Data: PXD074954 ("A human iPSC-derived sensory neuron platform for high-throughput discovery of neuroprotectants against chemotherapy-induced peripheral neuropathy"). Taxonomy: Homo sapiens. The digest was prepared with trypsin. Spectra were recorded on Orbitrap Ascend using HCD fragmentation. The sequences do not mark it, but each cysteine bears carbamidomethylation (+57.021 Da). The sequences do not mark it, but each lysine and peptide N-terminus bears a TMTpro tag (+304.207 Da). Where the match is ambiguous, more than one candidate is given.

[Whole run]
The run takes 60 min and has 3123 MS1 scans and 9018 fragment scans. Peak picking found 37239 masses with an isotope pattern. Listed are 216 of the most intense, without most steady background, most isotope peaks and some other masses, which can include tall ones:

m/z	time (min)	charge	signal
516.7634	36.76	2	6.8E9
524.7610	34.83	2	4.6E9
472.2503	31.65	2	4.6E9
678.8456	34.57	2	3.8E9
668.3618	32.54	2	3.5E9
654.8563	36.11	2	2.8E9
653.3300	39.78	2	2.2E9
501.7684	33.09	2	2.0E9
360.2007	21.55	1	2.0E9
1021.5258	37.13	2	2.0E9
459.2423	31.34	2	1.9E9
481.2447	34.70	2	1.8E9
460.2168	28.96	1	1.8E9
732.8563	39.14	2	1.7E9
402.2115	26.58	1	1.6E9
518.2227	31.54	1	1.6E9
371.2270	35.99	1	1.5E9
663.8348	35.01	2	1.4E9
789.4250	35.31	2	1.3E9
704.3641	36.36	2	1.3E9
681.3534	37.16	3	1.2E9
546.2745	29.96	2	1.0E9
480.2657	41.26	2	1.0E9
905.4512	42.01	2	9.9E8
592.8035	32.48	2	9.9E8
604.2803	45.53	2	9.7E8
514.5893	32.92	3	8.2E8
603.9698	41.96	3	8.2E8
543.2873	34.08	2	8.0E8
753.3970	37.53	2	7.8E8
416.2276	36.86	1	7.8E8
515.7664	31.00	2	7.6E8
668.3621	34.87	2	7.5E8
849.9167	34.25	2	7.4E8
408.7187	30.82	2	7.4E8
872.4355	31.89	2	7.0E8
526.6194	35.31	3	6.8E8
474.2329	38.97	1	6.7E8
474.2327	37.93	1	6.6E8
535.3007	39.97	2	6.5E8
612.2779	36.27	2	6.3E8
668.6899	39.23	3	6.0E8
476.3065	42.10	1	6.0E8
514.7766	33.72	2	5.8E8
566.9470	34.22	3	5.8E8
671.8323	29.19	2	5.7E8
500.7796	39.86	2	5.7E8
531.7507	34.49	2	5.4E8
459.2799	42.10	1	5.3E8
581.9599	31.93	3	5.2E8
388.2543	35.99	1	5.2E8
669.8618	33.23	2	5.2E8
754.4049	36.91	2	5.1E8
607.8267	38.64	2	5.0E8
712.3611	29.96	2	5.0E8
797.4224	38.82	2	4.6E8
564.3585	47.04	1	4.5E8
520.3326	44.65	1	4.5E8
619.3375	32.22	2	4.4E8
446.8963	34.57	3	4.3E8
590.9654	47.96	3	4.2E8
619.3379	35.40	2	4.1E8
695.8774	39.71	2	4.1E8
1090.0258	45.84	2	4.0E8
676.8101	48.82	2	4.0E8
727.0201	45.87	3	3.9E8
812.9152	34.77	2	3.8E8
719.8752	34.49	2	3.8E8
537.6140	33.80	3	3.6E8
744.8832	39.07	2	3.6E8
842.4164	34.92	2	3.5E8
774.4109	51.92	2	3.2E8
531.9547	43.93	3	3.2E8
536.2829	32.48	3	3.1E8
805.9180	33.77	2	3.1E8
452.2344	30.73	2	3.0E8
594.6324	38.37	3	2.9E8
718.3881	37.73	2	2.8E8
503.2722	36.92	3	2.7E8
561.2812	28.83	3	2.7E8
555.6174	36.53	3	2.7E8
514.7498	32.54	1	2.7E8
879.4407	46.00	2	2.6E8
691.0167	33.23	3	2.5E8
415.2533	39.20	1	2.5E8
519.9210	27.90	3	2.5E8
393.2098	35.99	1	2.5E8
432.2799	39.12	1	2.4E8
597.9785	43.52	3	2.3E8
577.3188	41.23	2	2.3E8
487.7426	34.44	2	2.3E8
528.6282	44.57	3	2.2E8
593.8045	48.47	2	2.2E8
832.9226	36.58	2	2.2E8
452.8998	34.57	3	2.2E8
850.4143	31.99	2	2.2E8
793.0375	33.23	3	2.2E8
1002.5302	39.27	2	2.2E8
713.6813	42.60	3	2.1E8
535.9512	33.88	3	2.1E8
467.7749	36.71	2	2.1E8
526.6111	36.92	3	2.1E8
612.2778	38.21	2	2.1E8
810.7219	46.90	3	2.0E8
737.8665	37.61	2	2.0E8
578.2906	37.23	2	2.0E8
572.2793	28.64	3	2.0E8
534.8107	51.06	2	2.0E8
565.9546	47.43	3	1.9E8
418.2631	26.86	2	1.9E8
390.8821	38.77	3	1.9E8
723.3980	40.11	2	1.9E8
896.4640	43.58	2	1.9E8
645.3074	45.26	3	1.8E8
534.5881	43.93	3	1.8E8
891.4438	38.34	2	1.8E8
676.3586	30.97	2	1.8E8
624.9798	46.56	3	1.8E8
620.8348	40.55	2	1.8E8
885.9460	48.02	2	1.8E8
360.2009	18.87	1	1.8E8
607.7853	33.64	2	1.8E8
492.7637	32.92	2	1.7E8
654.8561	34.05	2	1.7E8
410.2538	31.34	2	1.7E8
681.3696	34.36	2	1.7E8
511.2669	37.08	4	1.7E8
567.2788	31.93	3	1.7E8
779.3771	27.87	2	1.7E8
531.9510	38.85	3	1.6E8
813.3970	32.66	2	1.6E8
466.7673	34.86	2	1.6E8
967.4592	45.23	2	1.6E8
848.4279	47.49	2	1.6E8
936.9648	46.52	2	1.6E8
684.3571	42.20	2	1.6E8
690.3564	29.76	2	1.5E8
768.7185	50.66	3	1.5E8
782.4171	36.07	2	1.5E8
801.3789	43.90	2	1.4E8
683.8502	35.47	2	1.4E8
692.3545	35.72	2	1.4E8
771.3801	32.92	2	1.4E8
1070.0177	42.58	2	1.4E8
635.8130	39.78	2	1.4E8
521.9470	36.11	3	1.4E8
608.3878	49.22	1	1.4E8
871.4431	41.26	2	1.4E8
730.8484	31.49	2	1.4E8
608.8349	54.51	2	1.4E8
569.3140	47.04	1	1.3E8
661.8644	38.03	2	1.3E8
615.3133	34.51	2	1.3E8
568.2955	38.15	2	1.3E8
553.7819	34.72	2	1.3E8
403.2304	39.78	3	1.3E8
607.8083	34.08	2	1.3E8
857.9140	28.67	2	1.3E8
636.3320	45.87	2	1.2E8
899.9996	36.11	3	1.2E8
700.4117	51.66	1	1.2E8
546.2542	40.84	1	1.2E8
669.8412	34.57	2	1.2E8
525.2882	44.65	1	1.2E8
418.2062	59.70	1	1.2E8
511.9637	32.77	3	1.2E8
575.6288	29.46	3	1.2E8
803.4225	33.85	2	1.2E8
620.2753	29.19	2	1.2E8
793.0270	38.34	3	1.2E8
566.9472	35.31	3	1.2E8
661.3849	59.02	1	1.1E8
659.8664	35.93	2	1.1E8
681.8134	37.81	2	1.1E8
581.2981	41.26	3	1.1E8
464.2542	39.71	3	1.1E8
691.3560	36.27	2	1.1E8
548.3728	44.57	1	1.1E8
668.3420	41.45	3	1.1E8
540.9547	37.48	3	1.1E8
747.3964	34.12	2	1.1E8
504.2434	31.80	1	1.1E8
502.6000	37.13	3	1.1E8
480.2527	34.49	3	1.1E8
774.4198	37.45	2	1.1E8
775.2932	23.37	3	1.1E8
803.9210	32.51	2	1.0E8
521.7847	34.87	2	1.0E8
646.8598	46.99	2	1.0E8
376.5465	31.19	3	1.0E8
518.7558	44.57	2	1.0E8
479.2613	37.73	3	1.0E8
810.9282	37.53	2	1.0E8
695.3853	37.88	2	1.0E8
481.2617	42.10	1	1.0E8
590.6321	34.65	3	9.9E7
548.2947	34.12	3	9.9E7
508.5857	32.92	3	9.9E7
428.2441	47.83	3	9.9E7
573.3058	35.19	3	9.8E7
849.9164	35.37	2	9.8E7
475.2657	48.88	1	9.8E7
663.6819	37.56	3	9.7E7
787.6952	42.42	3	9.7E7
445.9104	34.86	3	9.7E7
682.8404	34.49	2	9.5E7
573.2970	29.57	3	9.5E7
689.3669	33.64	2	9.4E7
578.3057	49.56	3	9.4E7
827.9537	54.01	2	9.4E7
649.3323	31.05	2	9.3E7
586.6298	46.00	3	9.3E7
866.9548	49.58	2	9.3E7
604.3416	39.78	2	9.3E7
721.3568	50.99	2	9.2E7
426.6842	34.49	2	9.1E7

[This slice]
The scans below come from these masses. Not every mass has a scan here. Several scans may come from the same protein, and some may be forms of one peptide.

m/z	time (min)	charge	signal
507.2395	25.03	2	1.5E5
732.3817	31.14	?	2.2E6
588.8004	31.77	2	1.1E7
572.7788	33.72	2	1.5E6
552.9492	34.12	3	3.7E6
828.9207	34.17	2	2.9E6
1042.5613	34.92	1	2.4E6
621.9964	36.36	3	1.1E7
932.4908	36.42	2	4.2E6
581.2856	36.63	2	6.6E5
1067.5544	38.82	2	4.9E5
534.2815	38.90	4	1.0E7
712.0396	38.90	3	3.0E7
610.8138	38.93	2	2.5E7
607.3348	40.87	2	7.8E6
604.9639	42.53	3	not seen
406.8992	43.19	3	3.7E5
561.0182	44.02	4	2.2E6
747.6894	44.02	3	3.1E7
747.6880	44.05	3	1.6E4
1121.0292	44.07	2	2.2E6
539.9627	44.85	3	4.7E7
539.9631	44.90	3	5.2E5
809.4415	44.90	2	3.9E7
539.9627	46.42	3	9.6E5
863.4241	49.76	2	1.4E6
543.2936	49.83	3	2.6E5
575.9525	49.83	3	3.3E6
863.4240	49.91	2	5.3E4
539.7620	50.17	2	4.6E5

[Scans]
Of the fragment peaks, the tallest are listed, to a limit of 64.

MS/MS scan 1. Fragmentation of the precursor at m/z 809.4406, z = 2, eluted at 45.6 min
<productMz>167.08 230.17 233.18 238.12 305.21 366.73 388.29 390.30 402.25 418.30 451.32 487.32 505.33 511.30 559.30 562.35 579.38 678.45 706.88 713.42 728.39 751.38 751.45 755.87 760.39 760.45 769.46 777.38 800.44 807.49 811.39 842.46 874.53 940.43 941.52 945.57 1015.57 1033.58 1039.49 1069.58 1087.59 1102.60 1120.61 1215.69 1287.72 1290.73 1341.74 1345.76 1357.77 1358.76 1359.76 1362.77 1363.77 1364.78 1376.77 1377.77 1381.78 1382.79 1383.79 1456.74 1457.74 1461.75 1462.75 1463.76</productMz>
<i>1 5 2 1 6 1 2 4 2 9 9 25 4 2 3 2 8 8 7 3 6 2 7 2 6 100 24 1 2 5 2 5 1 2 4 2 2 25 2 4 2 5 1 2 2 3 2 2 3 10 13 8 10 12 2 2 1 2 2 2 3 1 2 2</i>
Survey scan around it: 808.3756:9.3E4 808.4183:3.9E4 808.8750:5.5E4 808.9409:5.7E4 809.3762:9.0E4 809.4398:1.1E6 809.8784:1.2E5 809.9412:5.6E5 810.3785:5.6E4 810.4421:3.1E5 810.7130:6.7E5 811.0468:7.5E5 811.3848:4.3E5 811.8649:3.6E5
Ranking:
1) LS[+79.9663]PEEVQK (almost certain)
Protein: Mitochondrial import inner membrane translocase subunit TIM16 (PAM16, Q9Y3D7) (or a close relative)
Interpreted peaks: 451.32 (y1); 579.38 (y2); 678.45 (y3); 807.49 (y4); 1033.58 (y6); 418.30 (b1); 811.39 (b4); 940.43 (b5); 1039.49 (b6); 562.35 (y2-NH3); 1015.57 (y6-H2O); 1102.60 (y7-H3PO4); 487.32 (b2-H3PO4); 713.42 (b4-H3PO4); 842.46 (b5-H3PO4); 941.52 (b6-H3PO4); 1069.58 (b7-H3PO4); 390.30 (a1); 760.45 (parent-H3PO4(2+)); 800.44 (parent-H2O(2+)); 305.21 (intact tag)

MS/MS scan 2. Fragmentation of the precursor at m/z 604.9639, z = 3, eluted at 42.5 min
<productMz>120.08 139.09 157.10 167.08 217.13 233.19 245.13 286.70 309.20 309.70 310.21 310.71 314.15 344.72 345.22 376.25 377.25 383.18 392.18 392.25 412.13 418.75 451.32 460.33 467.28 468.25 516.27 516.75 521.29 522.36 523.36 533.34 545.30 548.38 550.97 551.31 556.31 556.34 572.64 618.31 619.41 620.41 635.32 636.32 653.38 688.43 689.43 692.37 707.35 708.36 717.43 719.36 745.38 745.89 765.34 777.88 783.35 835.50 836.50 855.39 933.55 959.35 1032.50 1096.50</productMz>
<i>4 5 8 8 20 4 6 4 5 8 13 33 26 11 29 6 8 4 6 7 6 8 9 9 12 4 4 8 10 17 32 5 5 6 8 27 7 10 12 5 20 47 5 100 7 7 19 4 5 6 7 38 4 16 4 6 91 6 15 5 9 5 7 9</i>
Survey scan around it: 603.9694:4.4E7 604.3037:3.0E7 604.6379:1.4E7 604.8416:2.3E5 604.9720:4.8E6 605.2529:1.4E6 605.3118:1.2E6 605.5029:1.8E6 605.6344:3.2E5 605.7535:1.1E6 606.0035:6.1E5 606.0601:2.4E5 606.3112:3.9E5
Ranking:
1) SEDM[+15.9949]PFS[+79.9663]PKA (almost certain)
Protein: TP53-binding protein 1 (TP53BP1, Q12888)
Interpreted peaks: 522.36 (y2); 619.41 (y3); 310.21 (y3(2+)); 392.25 (b1); 521.29 (b2); 636.32 (b3); 783.35 (b4); 688.43 (y4-H3PO4); 344.72 (y4-H3PO4(2+)); 835.50 (y5-H3PO4); 618.31 (b3-H2O); 719.36 (b4-CH4SO); 765.34 (b4-H2O); 1096.50 (b7-H3PO4); 412.13 (internal-PFS[+79.9663]); 120.08 (immonium F)

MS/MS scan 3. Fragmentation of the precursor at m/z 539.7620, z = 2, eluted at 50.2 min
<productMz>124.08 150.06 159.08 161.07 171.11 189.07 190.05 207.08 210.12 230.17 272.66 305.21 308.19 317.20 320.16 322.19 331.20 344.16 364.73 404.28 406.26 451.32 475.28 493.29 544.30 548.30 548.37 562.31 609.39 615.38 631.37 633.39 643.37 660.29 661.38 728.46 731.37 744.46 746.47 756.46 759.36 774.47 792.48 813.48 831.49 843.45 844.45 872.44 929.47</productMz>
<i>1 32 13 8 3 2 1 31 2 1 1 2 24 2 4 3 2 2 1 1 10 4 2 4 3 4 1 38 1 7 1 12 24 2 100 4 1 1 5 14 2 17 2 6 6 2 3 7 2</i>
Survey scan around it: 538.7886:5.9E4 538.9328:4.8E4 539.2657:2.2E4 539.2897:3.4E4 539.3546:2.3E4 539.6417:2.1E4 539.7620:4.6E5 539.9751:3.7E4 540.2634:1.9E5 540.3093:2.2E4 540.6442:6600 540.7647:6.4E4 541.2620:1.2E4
Ranking:
1) TSS[+79.9663]VLGM (highly likely)
Protein: TP53-binding protein 1 (TP53BP1, Q12888)
Interpreted peaks: 150.06 (y1); 207.08 (y2); 320.16 (y3); 406.26 (b1); 493.29 (b2); 660.29 (b3); 759.36 (b4); 872.44 (b5); 929.47 (b6); 189.07 (y2-H2O); 475.28 (b2-H2O); 562.31 (b3-H3PO4); 661.38 (b4-H3PO4); 774.47 (b5-H3PO4); 831.49 (b6-H3PO4); 731.37 (a4); 844.45 (a5); 171.11 (internal-LG); 305.21 (intact tag)

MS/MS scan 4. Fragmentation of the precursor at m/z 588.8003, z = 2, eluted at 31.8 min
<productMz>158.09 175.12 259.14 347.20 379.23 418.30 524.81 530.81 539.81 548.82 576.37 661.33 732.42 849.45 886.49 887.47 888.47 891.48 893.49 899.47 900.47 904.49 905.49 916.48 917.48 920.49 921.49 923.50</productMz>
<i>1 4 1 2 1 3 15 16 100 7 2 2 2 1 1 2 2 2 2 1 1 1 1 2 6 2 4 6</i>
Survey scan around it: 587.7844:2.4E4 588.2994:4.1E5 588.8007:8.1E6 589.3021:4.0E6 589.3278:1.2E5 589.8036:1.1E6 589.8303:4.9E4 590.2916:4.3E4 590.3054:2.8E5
Ranking:
1) ISASS[+79.9663]ATR (about even)
2) ISAS[+79.9663]SATR (about even)
These differ only in where the modification sits.
Protein: Paxillin (PXN, P49023)
Interpreted peaks under the best match: 175.12 (y1); 347.20 (y3); 418.30 (b1); 576.37 (b3); 158.09 (y1-NH3); 259.14 (y2-NH3); 661.33 (y7-H3PO4); 732.42 (b5-H3PO4); 904.49 (b7-H3PO4); 539.81 (parent-H3PO4(2+))

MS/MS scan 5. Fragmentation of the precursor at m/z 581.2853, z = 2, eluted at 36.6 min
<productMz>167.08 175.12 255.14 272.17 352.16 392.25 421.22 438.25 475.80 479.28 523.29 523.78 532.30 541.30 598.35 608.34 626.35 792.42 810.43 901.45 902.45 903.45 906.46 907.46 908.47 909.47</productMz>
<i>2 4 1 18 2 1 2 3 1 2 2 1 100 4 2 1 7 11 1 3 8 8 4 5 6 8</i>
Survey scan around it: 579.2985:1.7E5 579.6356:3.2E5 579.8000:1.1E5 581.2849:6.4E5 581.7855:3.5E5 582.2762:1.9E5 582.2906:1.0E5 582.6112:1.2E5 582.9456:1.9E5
Ranking:
1) SSFPS[+79.9663]PR (almost certain)
Protein: E3 ubiquitin-protein ligase RNF217 (RNF217, Q8TC41)
Interpreted peaks: 175.12 (y1); 272.17 (y2); 392.25 (b1); 479.28 (b2); 626.35 (b3); 255.14 (y2-NH3); 438.25 (y4-H3PO4); 608.34 (b3-H2O); 792.42 (b5-H3PO4); 598.35 (a3); 532.30 (parent-H3PO4(2+))

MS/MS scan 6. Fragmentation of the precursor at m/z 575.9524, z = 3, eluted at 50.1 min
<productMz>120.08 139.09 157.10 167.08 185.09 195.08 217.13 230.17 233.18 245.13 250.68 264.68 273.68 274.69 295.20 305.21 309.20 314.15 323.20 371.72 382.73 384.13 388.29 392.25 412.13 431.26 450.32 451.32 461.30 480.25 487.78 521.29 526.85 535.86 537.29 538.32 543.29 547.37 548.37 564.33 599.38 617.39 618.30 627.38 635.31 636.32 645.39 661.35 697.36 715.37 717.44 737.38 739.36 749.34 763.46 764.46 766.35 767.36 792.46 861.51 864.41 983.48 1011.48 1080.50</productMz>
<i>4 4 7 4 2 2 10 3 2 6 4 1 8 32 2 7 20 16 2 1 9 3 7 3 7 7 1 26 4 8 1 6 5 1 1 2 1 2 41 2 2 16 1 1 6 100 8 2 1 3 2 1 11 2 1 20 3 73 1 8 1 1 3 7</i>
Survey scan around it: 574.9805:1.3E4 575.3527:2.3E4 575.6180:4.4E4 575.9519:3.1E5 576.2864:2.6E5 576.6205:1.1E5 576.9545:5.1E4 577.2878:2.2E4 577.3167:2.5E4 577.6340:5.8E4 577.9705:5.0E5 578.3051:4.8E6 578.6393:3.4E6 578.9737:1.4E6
Compared with scan 2, this peptide measures about 87.03 Da lighter. Recurring here: scan 2's b1, b2 and b3.
Ranking:
1) SEDMPFS[+79.9663]PK (almost certain)
Protein: TP53-binding protein 1 (TP53BP1, Q12888)
Interpreted peaks: 451.32 (y1); 548.37 (y2); 274.69 (y2(2+)); 715.37 (y3); 480.25 (y5(2+)); 392.25 (b1); 521.29 (b2); 636.32 (b3); 767.36 (b4); 864.41 (b5); 1011.48 (b6); 617.39 (y3-H3PO4); 697.36 (y3-H2O); 309.20 (y3-H3PO4(2+)); 764.46 (y4-H3PO4); 382.73 (y4-H3PO4(2+)); 861.51 (y5-H3PO4); 431.26 (y5-H3PO4(2+)); 618.30 (b3-H2O); 749.34 (b4-H2O); 1080.50 (b7-H3PO4); 739.36 (a4); 983.48 (a6); 543.29 (parent-H3PO4(3+)); 217.13 (internal-PF-CO); 245.13 (internal-PF); 412.13 (internal-PFS[+79.9663]); 120.08 (immonium F); 305.21 (intact tag)

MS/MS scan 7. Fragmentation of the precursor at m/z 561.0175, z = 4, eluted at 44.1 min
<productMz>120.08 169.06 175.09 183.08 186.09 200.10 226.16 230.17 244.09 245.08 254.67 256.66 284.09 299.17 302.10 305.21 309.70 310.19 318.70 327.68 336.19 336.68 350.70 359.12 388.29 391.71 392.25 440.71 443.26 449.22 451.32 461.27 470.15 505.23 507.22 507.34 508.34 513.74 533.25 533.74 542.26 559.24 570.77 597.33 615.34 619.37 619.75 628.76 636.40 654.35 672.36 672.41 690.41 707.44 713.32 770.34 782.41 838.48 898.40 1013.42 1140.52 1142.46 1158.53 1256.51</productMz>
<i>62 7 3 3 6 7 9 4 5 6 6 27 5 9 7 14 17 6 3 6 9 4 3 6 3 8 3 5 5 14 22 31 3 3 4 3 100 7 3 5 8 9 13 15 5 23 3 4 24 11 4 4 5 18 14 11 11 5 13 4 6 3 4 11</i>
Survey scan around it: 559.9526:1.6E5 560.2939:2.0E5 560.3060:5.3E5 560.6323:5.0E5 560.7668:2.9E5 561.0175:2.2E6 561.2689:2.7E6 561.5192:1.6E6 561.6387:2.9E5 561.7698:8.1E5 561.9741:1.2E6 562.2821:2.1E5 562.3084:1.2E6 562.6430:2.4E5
Ranking:
1) SS[+79.9663]PGGQDEGGFMAQGK (almost certain)
Protein: Paxillin (PXN, P49023)
Interpreted peaks: 451.32 (y1); 226.16 (y1(2+)); 508.34 (y2); 254.67 (y2(2+)); 636.40 (y3); 318.70 (y3(2+)); 707.44 (y4); 838.48 (y5); 392.25 (b1); 559.24 (b2); 713.32 (b4); 770.34 (b5); 898.40 (b6); 1013.42 (b7); 1142.46 (b8); 1256.51 (b10); 619.37 (y3-NH3); 310.19 (y3-NH3(2+)); 690.41 (y4-NH3); 461.27 (b2-H3PO4); 615.34 (b4-H3PO4); 672.36 (b5-H3PO4); 1158.53 (b10-H3PO4); 186.09 (internal-GQ); 200.10 (internal-AQ); 244.09 (internal-QD); 245.08 (internal-DE); 284.09 (internal-DEG-H2O); 302.10 (internal-DEG); 359.12 (internal-DEGG); 120.08 (immonium F); 305.21 (intact tag)

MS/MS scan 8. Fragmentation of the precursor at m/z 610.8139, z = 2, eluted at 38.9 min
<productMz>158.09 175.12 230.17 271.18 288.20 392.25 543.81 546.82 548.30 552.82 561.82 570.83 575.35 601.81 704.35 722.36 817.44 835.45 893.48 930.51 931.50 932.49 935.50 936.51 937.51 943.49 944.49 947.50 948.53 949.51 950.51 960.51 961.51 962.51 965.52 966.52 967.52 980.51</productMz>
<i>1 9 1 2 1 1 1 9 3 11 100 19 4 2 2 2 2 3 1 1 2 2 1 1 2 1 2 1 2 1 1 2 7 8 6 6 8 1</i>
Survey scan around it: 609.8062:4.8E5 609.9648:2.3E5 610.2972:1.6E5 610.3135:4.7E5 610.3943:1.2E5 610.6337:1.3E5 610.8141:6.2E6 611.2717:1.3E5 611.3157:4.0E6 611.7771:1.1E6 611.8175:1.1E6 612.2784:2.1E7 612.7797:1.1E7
Ranking:
1) SSS[+79.9663]SSLLR (about even)
2) SS[+79.9663]SSSLLR (about even)
These differ only in where the modification sits.
Protein: Transmembrane protein 237 (TMEM237, Q96Q45)
Interpreted peaks under the best match: 175.12 (y1); 288.20 (y2); 575.35 (y5); 392.25 (b1); 158.09 (y1-NH3); 271.18 (y2-NH3); 548.30 (b3-H3PO4); 722.36 (b5-H3PO4); 835.45 (b6-H3PO4); 948.53 (b7-H3PO4); 561.82 (parent-H3PO4(2+)); 601.81 (parent-H2O(2+))

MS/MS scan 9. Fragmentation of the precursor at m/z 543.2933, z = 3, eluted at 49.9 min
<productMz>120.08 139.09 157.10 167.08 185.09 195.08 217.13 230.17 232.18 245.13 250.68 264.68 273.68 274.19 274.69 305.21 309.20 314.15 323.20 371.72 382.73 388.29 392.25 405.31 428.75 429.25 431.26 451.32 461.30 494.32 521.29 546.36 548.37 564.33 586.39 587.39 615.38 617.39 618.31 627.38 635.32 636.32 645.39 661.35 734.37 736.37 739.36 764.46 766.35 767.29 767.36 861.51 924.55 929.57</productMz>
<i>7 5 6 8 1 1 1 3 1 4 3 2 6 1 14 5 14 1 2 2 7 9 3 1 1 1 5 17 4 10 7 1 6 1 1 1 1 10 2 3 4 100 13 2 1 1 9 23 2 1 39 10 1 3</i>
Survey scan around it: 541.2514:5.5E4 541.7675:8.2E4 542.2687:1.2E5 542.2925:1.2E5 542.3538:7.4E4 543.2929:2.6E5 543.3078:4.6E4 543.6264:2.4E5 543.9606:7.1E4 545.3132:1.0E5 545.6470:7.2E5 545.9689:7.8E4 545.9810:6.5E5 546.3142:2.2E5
Against scan 6, this peptide measures about 97.98 Da lighter. Shared peaks include scan 6's b1, b2, b3, b4, y1, y2 and y2(2+). Shifted by that mass, divided by the ion's charge: scan 6's y3 to 617.39, y5(2+) to 431.26.
Ranking:
1) SEDMPFS[-18.0106]PK (highly likely)
Protein: TP53-binding protein 1 (TP53BP1, Q12888)
Interpreted peaks: 451.32 (y1); 548.37 (y2); 274.69 (y2(2+)); 617.39 (y3); 309.20 (y3(2+)); 764.46 (y4); 382.73 (y4(2+)); 861.51 (y5); 431.26 (y5(2+)); 392.25 (b1); 521.29 (b2); 636.32 (b3); 767.36 (b4); 618.31 (b3-H2O); 739.36 (a4); 139.09 (internal-S[-18.0106]P-CO); 167.08 (internal-S[-18.0106]P); 217.13 (internal-PF-CO); 245.13 (internal-PF); 314.15 (internal-PFS[-18.0106]); 120.08 (immonium F); 305.21 (intact tag)

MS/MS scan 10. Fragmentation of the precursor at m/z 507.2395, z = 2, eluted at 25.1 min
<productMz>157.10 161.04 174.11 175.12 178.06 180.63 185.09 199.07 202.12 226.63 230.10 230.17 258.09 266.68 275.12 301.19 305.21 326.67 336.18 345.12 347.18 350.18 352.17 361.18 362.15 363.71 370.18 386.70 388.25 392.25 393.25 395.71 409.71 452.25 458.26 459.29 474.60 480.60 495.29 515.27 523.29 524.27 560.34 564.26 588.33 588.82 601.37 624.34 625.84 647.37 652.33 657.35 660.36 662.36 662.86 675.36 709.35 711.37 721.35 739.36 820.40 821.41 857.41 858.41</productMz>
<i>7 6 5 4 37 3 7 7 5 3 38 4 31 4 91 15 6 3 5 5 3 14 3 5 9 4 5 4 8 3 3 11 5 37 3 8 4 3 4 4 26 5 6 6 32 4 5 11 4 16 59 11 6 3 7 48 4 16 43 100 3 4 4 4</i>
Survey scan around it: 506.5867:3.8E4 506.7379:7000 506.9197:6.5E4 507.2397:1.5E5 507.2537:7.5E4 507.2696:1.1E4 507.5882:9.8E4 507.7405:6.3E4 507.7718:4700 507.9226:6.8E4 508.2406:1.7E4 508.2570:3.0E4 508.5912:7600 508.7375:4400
Ranking: no reliable match

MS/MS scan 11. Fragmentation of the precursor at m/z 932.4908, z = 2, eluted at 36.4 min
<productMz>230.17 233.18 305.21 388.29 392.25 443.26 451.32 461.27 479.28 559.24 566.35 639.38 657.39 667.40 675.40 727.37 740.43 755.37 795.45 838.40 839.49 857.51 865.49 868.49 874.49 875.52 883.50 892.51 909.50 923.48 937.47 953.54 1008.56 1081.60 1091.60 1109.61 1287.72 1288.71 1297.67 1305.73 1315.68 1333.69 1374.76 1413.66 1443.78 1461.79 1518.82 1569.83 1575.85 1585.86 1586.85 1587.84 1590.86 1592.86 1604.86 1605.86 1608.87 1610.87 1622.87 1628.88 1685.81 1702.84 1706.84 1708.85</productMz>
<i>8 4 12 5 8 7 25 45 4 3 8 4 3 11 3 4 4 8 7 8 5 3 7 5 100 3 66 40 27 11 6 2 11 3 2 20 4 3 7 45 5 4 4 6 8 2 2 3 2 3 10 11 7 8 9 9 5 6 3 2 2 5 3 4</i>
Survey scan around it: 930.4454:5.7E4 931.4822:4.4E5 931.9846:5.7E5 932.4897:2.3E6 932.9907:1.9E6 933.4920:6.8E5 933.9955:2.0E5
Ranking:
1) SS[+79.9663]PVTVNQTDK (almost certain)
Protein: Neuron navigator 3 (NAV3, Q8IVL0)
Interpreted peaks: 451.32 (y1); 566.35 (y2); 667.40 (y3); 795.45 (y4); 909.50 (y5); 1008.56 (y6); 1109.61 (y7); 1305.73 (y9); 392.25 (b1); 559.24 (b2); 755.37 (b4); 1413.66 (b10); 1091.60 (y7-H2O); 1287.72 (y9-H2O); 1288.71 (y9-NH3); 1374.76 (y10-H3PO4); 461.27 (b2-H3PO4); 657.39 (b4-H3PO4); 838.40 (b5-H2O); 857.51 (b6-H3PO4); 937.47 (b6-H2O); 1315.68 (b10-H3PO4); 727.37 (a4); 883.50 (parent-H3PO4(2+)); 923.48 (parent-H2O(2+)); 305.21 (intact tag)

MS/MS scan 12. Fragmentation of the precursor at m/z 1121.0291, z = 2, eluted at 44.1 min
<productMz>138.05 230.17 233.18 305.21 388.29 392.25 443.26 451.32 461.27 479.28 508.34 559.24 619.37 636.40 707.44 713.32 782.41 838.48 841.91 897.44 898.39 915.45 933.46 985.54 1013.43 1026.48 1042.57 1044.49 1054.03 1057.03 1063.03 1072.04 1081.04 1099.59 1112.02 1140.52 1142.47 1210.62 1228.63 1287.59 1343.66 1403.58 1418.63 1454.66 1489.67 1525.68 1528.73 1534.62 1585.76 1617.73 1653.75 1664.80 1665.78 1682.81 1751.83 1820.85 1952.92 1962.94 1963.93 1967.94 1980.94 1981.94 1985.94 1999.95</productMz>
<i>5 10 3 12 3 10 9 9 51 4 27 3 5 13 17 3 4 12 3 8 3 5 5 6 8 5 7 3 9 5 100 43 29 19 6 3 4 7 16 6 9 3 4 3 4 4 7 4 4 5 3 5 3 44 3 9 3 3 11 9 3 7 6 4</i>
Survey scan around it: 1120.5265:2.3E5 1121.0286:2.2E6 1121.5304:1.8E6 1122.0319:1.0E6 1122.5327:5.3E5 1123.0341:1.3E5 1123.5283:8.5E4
Same neutral mass as scan 7, in a different charge state and at about the same time. Shared peaks include scan 7's b6, b7, b8, y1, y2, y3, y4 and y5.
Ranking:
1) SS[+79.9663]PGGQDEGGFMAQGK (almost certain)
Protein: Paxillin (PXN, P49023)
Interpreted peaks: 451.32 (y1); 508.34 (y2); 636.40 (y3); 707.44 (y4); 838.48 (y5); 985.54 (y6); 1042.57 (y7); 1099.59 (y8); 1228.63 (y9); 1343.66 (y10); 1528.73 (y12); 1585.76 (y13); 1682.81 (y14); 841.91 (y14(2+)); 392.25 (b1); 559.24 (b2); 713.32 (b4); 898.39 (b6); 1013.43 (b7); 1142.47 (b8); 1403.58 (b11); 1534.62 (b12); 619.37 (y3-NH3); 1210.62 (y9-H2O); 1664.80 (y14-H2O); 1665.78 (y14-NH3); 1751.83 (y15-H3PO4); 461.27 (b2-H3PO4); 915.45 (b7-H3PO4); 1044.49 (b8-H3PO4); 1072.04 (parent-H3PO4(2+)); 1112.02 (parent-H2O(2+)); 305.21 (intact tag)

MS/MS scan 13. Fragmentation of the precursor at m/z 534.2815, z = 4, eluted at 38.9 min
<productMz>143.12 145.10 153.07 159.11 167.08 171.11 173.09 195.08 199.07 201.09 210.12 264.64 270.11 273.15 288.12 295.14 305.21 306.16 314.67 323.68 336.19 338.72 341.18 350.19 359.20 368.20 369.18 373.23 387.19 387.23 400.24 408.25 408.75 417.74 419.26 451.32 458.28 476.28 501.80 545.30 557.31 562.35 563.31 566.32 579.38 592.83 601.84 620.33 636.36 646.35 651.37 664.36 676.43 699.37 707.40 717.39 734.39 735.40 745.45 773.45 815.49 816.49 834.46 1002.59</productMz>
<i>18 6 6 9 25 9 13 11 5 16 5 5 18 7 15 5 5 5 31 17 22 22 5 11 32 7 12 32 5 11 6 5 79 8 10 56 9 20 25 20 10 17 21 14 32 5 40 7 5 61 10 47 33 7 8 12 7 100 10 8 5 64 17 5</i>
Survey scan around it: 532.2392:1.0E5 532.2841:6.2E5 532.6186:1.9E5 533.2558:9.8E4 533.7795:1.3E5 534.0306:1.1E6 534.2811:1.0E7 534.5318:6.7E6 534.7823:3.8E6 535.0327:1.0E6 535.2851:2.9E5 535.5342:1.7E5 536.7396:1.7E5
Ranking:
1) NGSTAVAESVAS[+79.9663]PQK (almost certain)
Protein: TP53-binding protein 1 (TP53BP1, Q12888)
Interpreted peaks: 451.32 (y1); 579.38 (y2); 676.43 (y3); 338.72 (y3(2+)); 419.26 (b1); 476.28 (b2); 563.31 (b3); 664.36 (b4); 735.40 (b5); 834.46 (b6); 562.35 (y2-NH3); 745.45 (y4-H3PO4); 373.23 (y4-H3PO4(2+)); 816.49 (y5-H3PO4); 408.75 (y5-H3PO4(2+)); 458.28 (y6-H3PO4(2+)); 1002.59 (y7-H3PO4); 501.80 (y7-H3PO4(2+)); 566.32 (y8-H3PO4(2+)); 601.84 (y9-H3PO4(2+)); 651.37 (y10-H3PO4(2+)); 545.30 (b3-H2O); 646.35 (b4-H2O); 717.39 (b5-H2O); 636.36 (a4); 707.40 (a5); 143.12 (internal-AV-CO); 145.10 (internal-TA-CO); 171.11 (internal-AV); 173.09 (internal-TA); 201.09 (internal-AE); 270.11 (internal-AES-H2O); 288.12 (internal-AES); 387.19 (internal-VAES); 305.21 (intact tag)

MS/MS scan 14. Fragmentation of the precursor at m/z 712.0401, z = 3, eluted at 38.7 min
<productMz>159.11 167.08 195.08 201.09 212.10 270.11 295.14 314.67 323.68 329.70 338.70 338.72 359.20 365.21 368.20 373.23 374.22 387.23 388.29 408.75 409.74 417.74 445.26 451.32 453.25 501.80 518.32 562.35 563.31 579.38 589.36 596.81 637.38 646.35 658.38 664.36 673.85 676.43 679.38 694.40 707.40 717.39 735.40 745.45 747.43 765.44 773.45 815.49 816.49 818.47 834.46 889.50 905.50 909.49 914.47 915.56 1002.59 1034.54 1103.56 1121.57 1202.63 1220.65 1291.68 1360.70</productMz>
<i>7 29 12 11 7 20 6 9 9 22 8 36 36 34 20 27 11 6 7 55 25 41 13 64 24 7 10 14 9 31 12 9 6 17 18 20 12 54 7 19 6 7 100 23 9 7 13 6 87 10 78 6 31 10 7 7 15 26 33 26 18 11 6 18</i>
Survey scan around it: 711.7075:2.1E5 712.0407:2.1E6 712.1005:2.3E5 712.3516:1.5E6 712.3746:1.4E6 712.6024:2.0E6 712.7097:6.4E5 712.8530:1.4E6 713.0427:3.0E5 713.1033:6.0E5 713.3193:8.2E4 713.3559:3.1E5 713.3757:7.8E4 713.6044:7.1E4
Same neutral mass as scan 13, in a different charge state and at about the same time. The peaks in common include that scan's b3, b4, b5, b6, y1, y2, y3 and y3(2+).
Ranking:
1) NGSTAVAESVAS[+79.9663]PQK (almost certain)
Protein: TP53-binding protein 1 (TP53BP1, Q12888)
Interpreted peaks: 451.32 (y1); 579.38 (y2); 676.43 (y3); 338.72 (y3(2+)); 914.47 (y5); 563.31 (b3); 664.36 (b4); 735.40 (b5); 834.46 (b6); 905.50 (b7); 1034.54 (b8); 1121.57 (b9); 1220.65 (b10); 1291.68 (b11); 562.35 (y2-NH3); 745.45 (y4-H3PO4); 373.23 (y4-H3PO4(2+)); 816.49 (y5-H3PO4); 408.75 (y5-H3PO4(2+)); 915.56 (y6-H3PO4); 1002.59 (y7-H3PO4); 501.80 (y7-H3PO4(2+)); 646.35 (b4-H2O); 717.39 (b5-H2O); 1103.56 (b9-H2O); 1202.63 (b10-H2O); 1360.70 (b12-H3PO4); 707.40 (a5); 679.38 (parent-H3PO4(3+)); 201.09 (internal-AE)

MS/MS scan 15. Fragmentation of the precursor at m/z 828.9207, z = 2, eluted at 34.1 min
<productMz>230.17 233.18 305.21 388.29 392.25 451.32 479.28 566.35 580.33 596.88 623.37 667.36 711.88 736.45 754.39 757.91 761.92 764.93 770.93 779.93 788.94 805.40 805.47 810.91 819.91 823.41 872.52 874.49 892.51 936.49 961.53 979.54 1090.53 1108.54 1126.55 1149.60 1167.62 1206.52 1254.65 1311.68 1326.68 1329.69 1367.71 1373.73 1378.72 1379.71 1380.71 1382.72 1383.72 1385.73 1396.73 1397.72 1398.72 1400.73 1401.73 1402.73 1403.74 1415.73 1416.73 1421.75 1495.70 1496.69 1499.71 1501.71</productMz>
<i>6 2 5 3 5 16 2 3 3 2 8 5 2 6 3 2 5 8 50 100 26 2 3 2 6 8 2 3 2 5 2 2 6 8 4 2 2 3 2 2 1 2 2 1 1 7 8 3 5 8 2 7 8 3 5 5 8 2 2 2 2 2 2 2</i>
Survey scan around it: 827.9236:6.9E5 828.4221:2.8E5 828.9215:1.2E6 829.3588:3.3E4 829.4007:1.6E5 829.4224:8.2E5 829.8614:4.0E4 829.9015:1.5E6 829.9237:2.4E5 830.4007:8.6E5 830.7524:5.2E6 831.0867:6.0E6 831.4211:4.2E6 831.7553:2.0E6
Ranking:
1) SSTSSS[+79.9663]LGDK (almost certain)
Protein: Potassium voltage-gated channel subfamily A member 4 (KCNA4, P22459)
Interpreted peaks: 451.32 (y1); 566.35 (y2); 623.37 (y3); 736.45 (y4); 392.25 (b1); 479.28 (b2); 580.33 (b3); 667.36 (b4); 754.39 (b5); 1206.52 (b9); 805.47 (y5-H3PO4); 892.51 (y6-H3PO4); 979.54 (y7-H3PO4); 1167.62 (y9-H3PO4); 823.41 (b6-H3PO4); 936.49 (b7-H3PO4); 1108.54 (b9-H3PO4); 779.93 (parent-H3PO4(2+)); 819.91 (parent-H2O(2+)); 305.21 (intact tag)

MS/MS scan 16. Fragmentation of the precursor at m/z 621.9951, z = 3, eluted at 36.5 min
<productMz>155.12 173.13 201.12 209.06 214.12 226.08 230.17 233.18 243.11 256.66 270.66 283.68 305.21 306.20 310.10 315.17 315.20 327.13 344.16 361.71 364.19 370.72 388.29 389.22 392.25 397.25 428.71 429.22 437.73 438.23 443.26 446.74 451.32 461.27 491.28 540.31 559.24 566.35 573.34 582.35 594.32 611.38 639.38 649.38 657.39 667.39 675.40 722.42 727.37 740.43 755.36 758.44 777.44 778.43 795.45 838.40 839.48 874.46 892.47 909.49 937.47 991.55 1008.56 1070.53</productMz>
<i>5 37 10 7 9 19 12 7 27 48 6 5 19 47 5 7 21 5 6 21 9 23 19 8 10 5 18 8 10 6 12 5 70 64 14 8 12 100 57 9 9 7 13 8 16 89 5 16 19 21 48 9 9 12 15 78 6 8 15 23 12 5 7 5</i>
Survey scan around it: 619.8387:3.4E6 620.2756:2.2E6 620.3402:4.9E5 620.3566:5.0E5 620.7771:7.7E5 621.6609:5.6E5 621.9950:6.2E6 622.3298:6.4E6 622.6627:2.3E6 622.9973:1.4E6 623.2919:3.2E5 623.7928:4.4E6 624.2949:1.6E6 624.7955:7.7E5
Same neutral mass as scan 11, in a different charge state and at about the same time. Shared peaks include scan 11's b2, b4, y1, y2, y3, y4, y5 and y6.
Ranking:
1) SS[+79.9663]PVTVNQTDK (almost certain)
Protein: Neuron navigator 3 (NAV3, Q8IVL0)
Interpreted peaks: 451.32 (y1); 566.35 (y2); 283.68 (y2(2+)); 667.39 (y3); 795.45 (y4); 909.49 (y5); 1008.56 (y6); 392.25 (b1); 559.24 (b2); 755.36 (b4); 649.38 (y3-H2O); 777.44 (y4-H2O); 778.43 (y4-NH3); 389.22 (y4-H2O(2+)); 892.47 (y5-NH3); 446.74 (y5-NH3(2+)); 461.27 (b2-H3PO4); 657.39 (b4-H3PO4); 758.44 (b5-H3PO4); 838.40 (b5-H2O); 937.47 (b6-H2O); 727.37 (a4); 173.13 (internal-VT-CO); 201.12 (internal-VT); 214.12 (internal-VN); 243.11 (internal-NQ); 315.17 (internal-TVN); 344.16 (internal-NQT); 397.25 (internal-PVTV); 305.21 (intact tag)

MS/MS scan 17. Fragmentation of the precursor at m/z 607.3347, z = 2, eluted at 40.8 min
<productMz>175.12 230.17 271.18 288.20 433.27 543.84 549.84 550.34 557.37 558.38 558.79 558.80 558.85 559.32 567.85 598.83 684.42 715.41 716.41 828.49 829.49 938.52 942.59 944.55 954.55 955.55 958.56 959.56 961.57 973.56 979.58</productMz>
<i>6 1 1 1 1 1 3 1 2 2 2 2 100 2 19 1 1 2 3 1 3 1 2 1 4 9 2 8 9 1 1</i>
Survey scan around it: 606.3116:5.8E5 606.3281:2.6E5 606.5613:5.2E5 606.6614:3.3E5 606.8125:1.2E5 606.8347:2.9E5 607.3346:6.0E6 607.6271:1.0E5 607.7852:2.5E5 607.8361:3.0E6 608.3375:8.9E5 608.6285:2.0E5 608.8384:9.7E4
Ranking:
1) QGS[+79.9663]GVILR (highly likely)
Protein: Adapter molecule crk (CRK, P46108)
Interpreted peaks: 175.12 (y1); 288.20 (y2); 557.37 (y5); 433.27 (b1); 271.18 (y2-NH3); 559.32 (b3-H3PO4); 715.41 (b5-H3PO4); 828.49 (b6-H3PO4); 598.83 (parent-NH3(2+))

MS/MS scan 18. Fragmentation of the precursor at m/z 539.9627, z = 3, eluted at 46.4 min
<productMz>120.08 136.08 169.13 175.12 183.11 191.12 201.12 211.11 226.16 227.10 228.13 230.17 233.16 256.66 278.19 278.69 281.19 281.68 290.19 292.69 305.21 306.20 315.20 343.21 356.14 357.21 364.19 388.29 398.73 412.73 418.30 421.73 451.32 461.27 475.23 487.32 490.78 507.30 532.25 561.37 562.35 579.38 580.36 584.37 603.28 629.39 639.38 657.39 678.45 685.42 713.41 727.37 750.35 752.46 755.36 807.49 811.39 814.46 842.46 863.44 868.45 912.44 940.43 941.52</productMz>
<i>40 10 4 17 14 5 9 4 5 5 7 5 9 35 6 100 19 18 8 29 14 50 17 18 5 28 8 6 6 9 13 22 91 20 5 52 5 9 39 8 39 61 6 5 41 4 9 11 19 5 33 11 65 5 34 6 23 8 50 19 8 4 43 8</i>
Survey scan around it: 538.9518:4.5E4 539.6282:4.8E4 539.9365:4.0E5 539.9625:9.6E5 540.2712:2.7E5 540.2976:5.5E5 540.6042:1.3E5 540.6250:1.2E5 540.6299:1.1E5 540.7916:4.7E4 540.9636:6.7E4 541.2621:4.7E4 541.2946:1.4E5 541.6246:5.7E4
The same neutral mass as scan 1, in a different charge state. Recurring here: that scan's b1, b4, b5, y1, y2, y3 and y4.
Ranking:
1) LS[+79.9663]PEEVQK (almost certain)
Protein: Mitochondrial import inner membrane translocase subunit TIM16 (PAM16, Q9Y3D7) (or a close relative)
Interpreted peaks: 451.32 (y1); 226.16 (y1(2+)); 579.38 (y2); 290.19 (y2(2+)); 678.45 (y3); 807.49 (y4); 418.30 (b1); 811.39 (b4); 940.43 (b5); 561.37 (y2-H2O); 562.35 (y2-NH3); 281.68 (y2-NH3(2+)); 487.32 (b2-H3PO4); 584.37 (b3-H3PO4); 713.41 (b4-H3PO4); 842.46 (b5-H3PO4); 941.52 (b6-H3PO4); 912.44 (a5); 356.14 (internal-PEE); 305.21 (intact tag)

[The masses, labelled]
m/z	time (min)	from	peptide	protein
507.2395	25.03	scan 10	unknown	-
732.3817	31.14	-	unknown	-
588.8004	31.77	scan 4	ISASS[+79.9663]ATR (site uncertain)	PXN
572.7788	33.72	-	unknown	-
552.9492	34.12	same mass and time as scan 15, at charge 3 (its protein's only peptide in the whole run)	SSTSSS[+79.9663]LGDK	KCNA4 (rests on one peptide)
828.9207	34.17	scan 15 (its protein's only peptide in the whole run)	SSTSSS[+79.9663]LGDK	KCNA4 (rests on one peptide)
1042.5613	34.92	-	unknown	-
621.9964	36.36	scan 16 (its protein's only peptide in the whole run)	SS[+79.9663]PVTVNQTDK	NAV3 (rests on one peptide)
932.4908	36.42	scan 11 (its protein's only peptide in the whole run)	SS[+79.9663]PVTVNQTDK	NAV3 (rests on one peptide)
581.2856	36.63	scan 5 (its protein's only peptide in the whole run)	SSFPS[+79.9663]PR	RNF217 (rests on one peptide)
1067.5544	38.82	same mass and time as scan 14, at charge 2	NGSTAVAESVAS[+79.9663]PQK	TP53BP1
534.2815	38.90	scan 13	NGSTAVAESVAS[+79.9663]PQK	TP53BP1
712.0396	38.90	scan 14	NGSTAVAESVAS[+79.9663]PQK	TP53BP1
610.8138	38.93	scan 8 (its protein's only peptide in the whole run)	SSS[+79.9663]SSLLR (site uncertain)	TMEM237 (rests on one peptide)
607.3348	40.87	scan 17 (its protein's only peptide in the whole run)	QGS[+79.9663]GVILR	CRK (rests on one peptide)
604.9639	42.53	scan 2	SEDM[+15.9949]PFS[+79.9663]PKA	TP53BP1
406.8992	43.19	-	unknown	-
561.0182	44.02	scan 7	SS[+79.9663]PGGQDEGGFMAQGK	PXN
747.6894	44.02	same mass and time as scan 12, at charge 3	SS[+79.9663]PGGQDEGGFMAQGK	PXN
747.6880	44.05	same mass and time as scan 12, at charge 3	SS[+79.9663]PGGQDEGGFMAQGK	PXN
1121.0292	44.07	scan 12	SS[+79.9663]PGGQDEGGFMAQGK	PXN
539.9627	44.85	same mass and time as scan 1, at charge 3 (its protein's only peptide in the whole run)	LS[+79.9663]PEEVQK	PAM16 (or a close relative) (rests on one peptide)
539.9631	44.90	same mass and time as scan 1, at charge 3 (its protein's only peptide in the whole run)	LS[+79.9663]PEEVQK	PAM16 (or a close relative) (rests on one peptide)
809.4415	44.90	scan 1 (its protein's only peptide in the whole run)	LS[+79.9663]PEEVQK	PAM16 (or a close relative) (rests on one peptide)
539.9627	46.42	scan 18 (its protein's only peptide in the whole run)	LS[+79.9663]PEEVQK	PAM16 (or a close relative) (rests on one peptide)
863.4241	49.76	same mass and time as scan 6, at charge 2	SEDMPFS[+79.9663]PK	TP53BP1
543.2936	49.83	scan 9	SEDMPFS[-18.0106]PK	TP53BP1
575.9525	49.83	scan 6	SEDMPFS[+79.9663]PK	TP53BP1
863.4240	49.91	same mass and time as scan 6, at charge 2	SEDMPFS[+79.9663]PK	TP53BP1
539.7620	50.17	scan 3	TSS[+79.9663]VLGM	TP53BP1

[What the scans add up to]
- Scans 2, 3, 6, 9, 13 and 14: 4 peptides of TP53-binding protein 1 (TP53BP1, Q12888). These scans cover residues 117-123, 259-268 and 1017-1031 of its 1972 residues.
- Scans 4, 7 and 12: 2 peptides of Paxillin (PXN, P49023). These scans cover residues 257-264 and 302-317 of its 591 residues.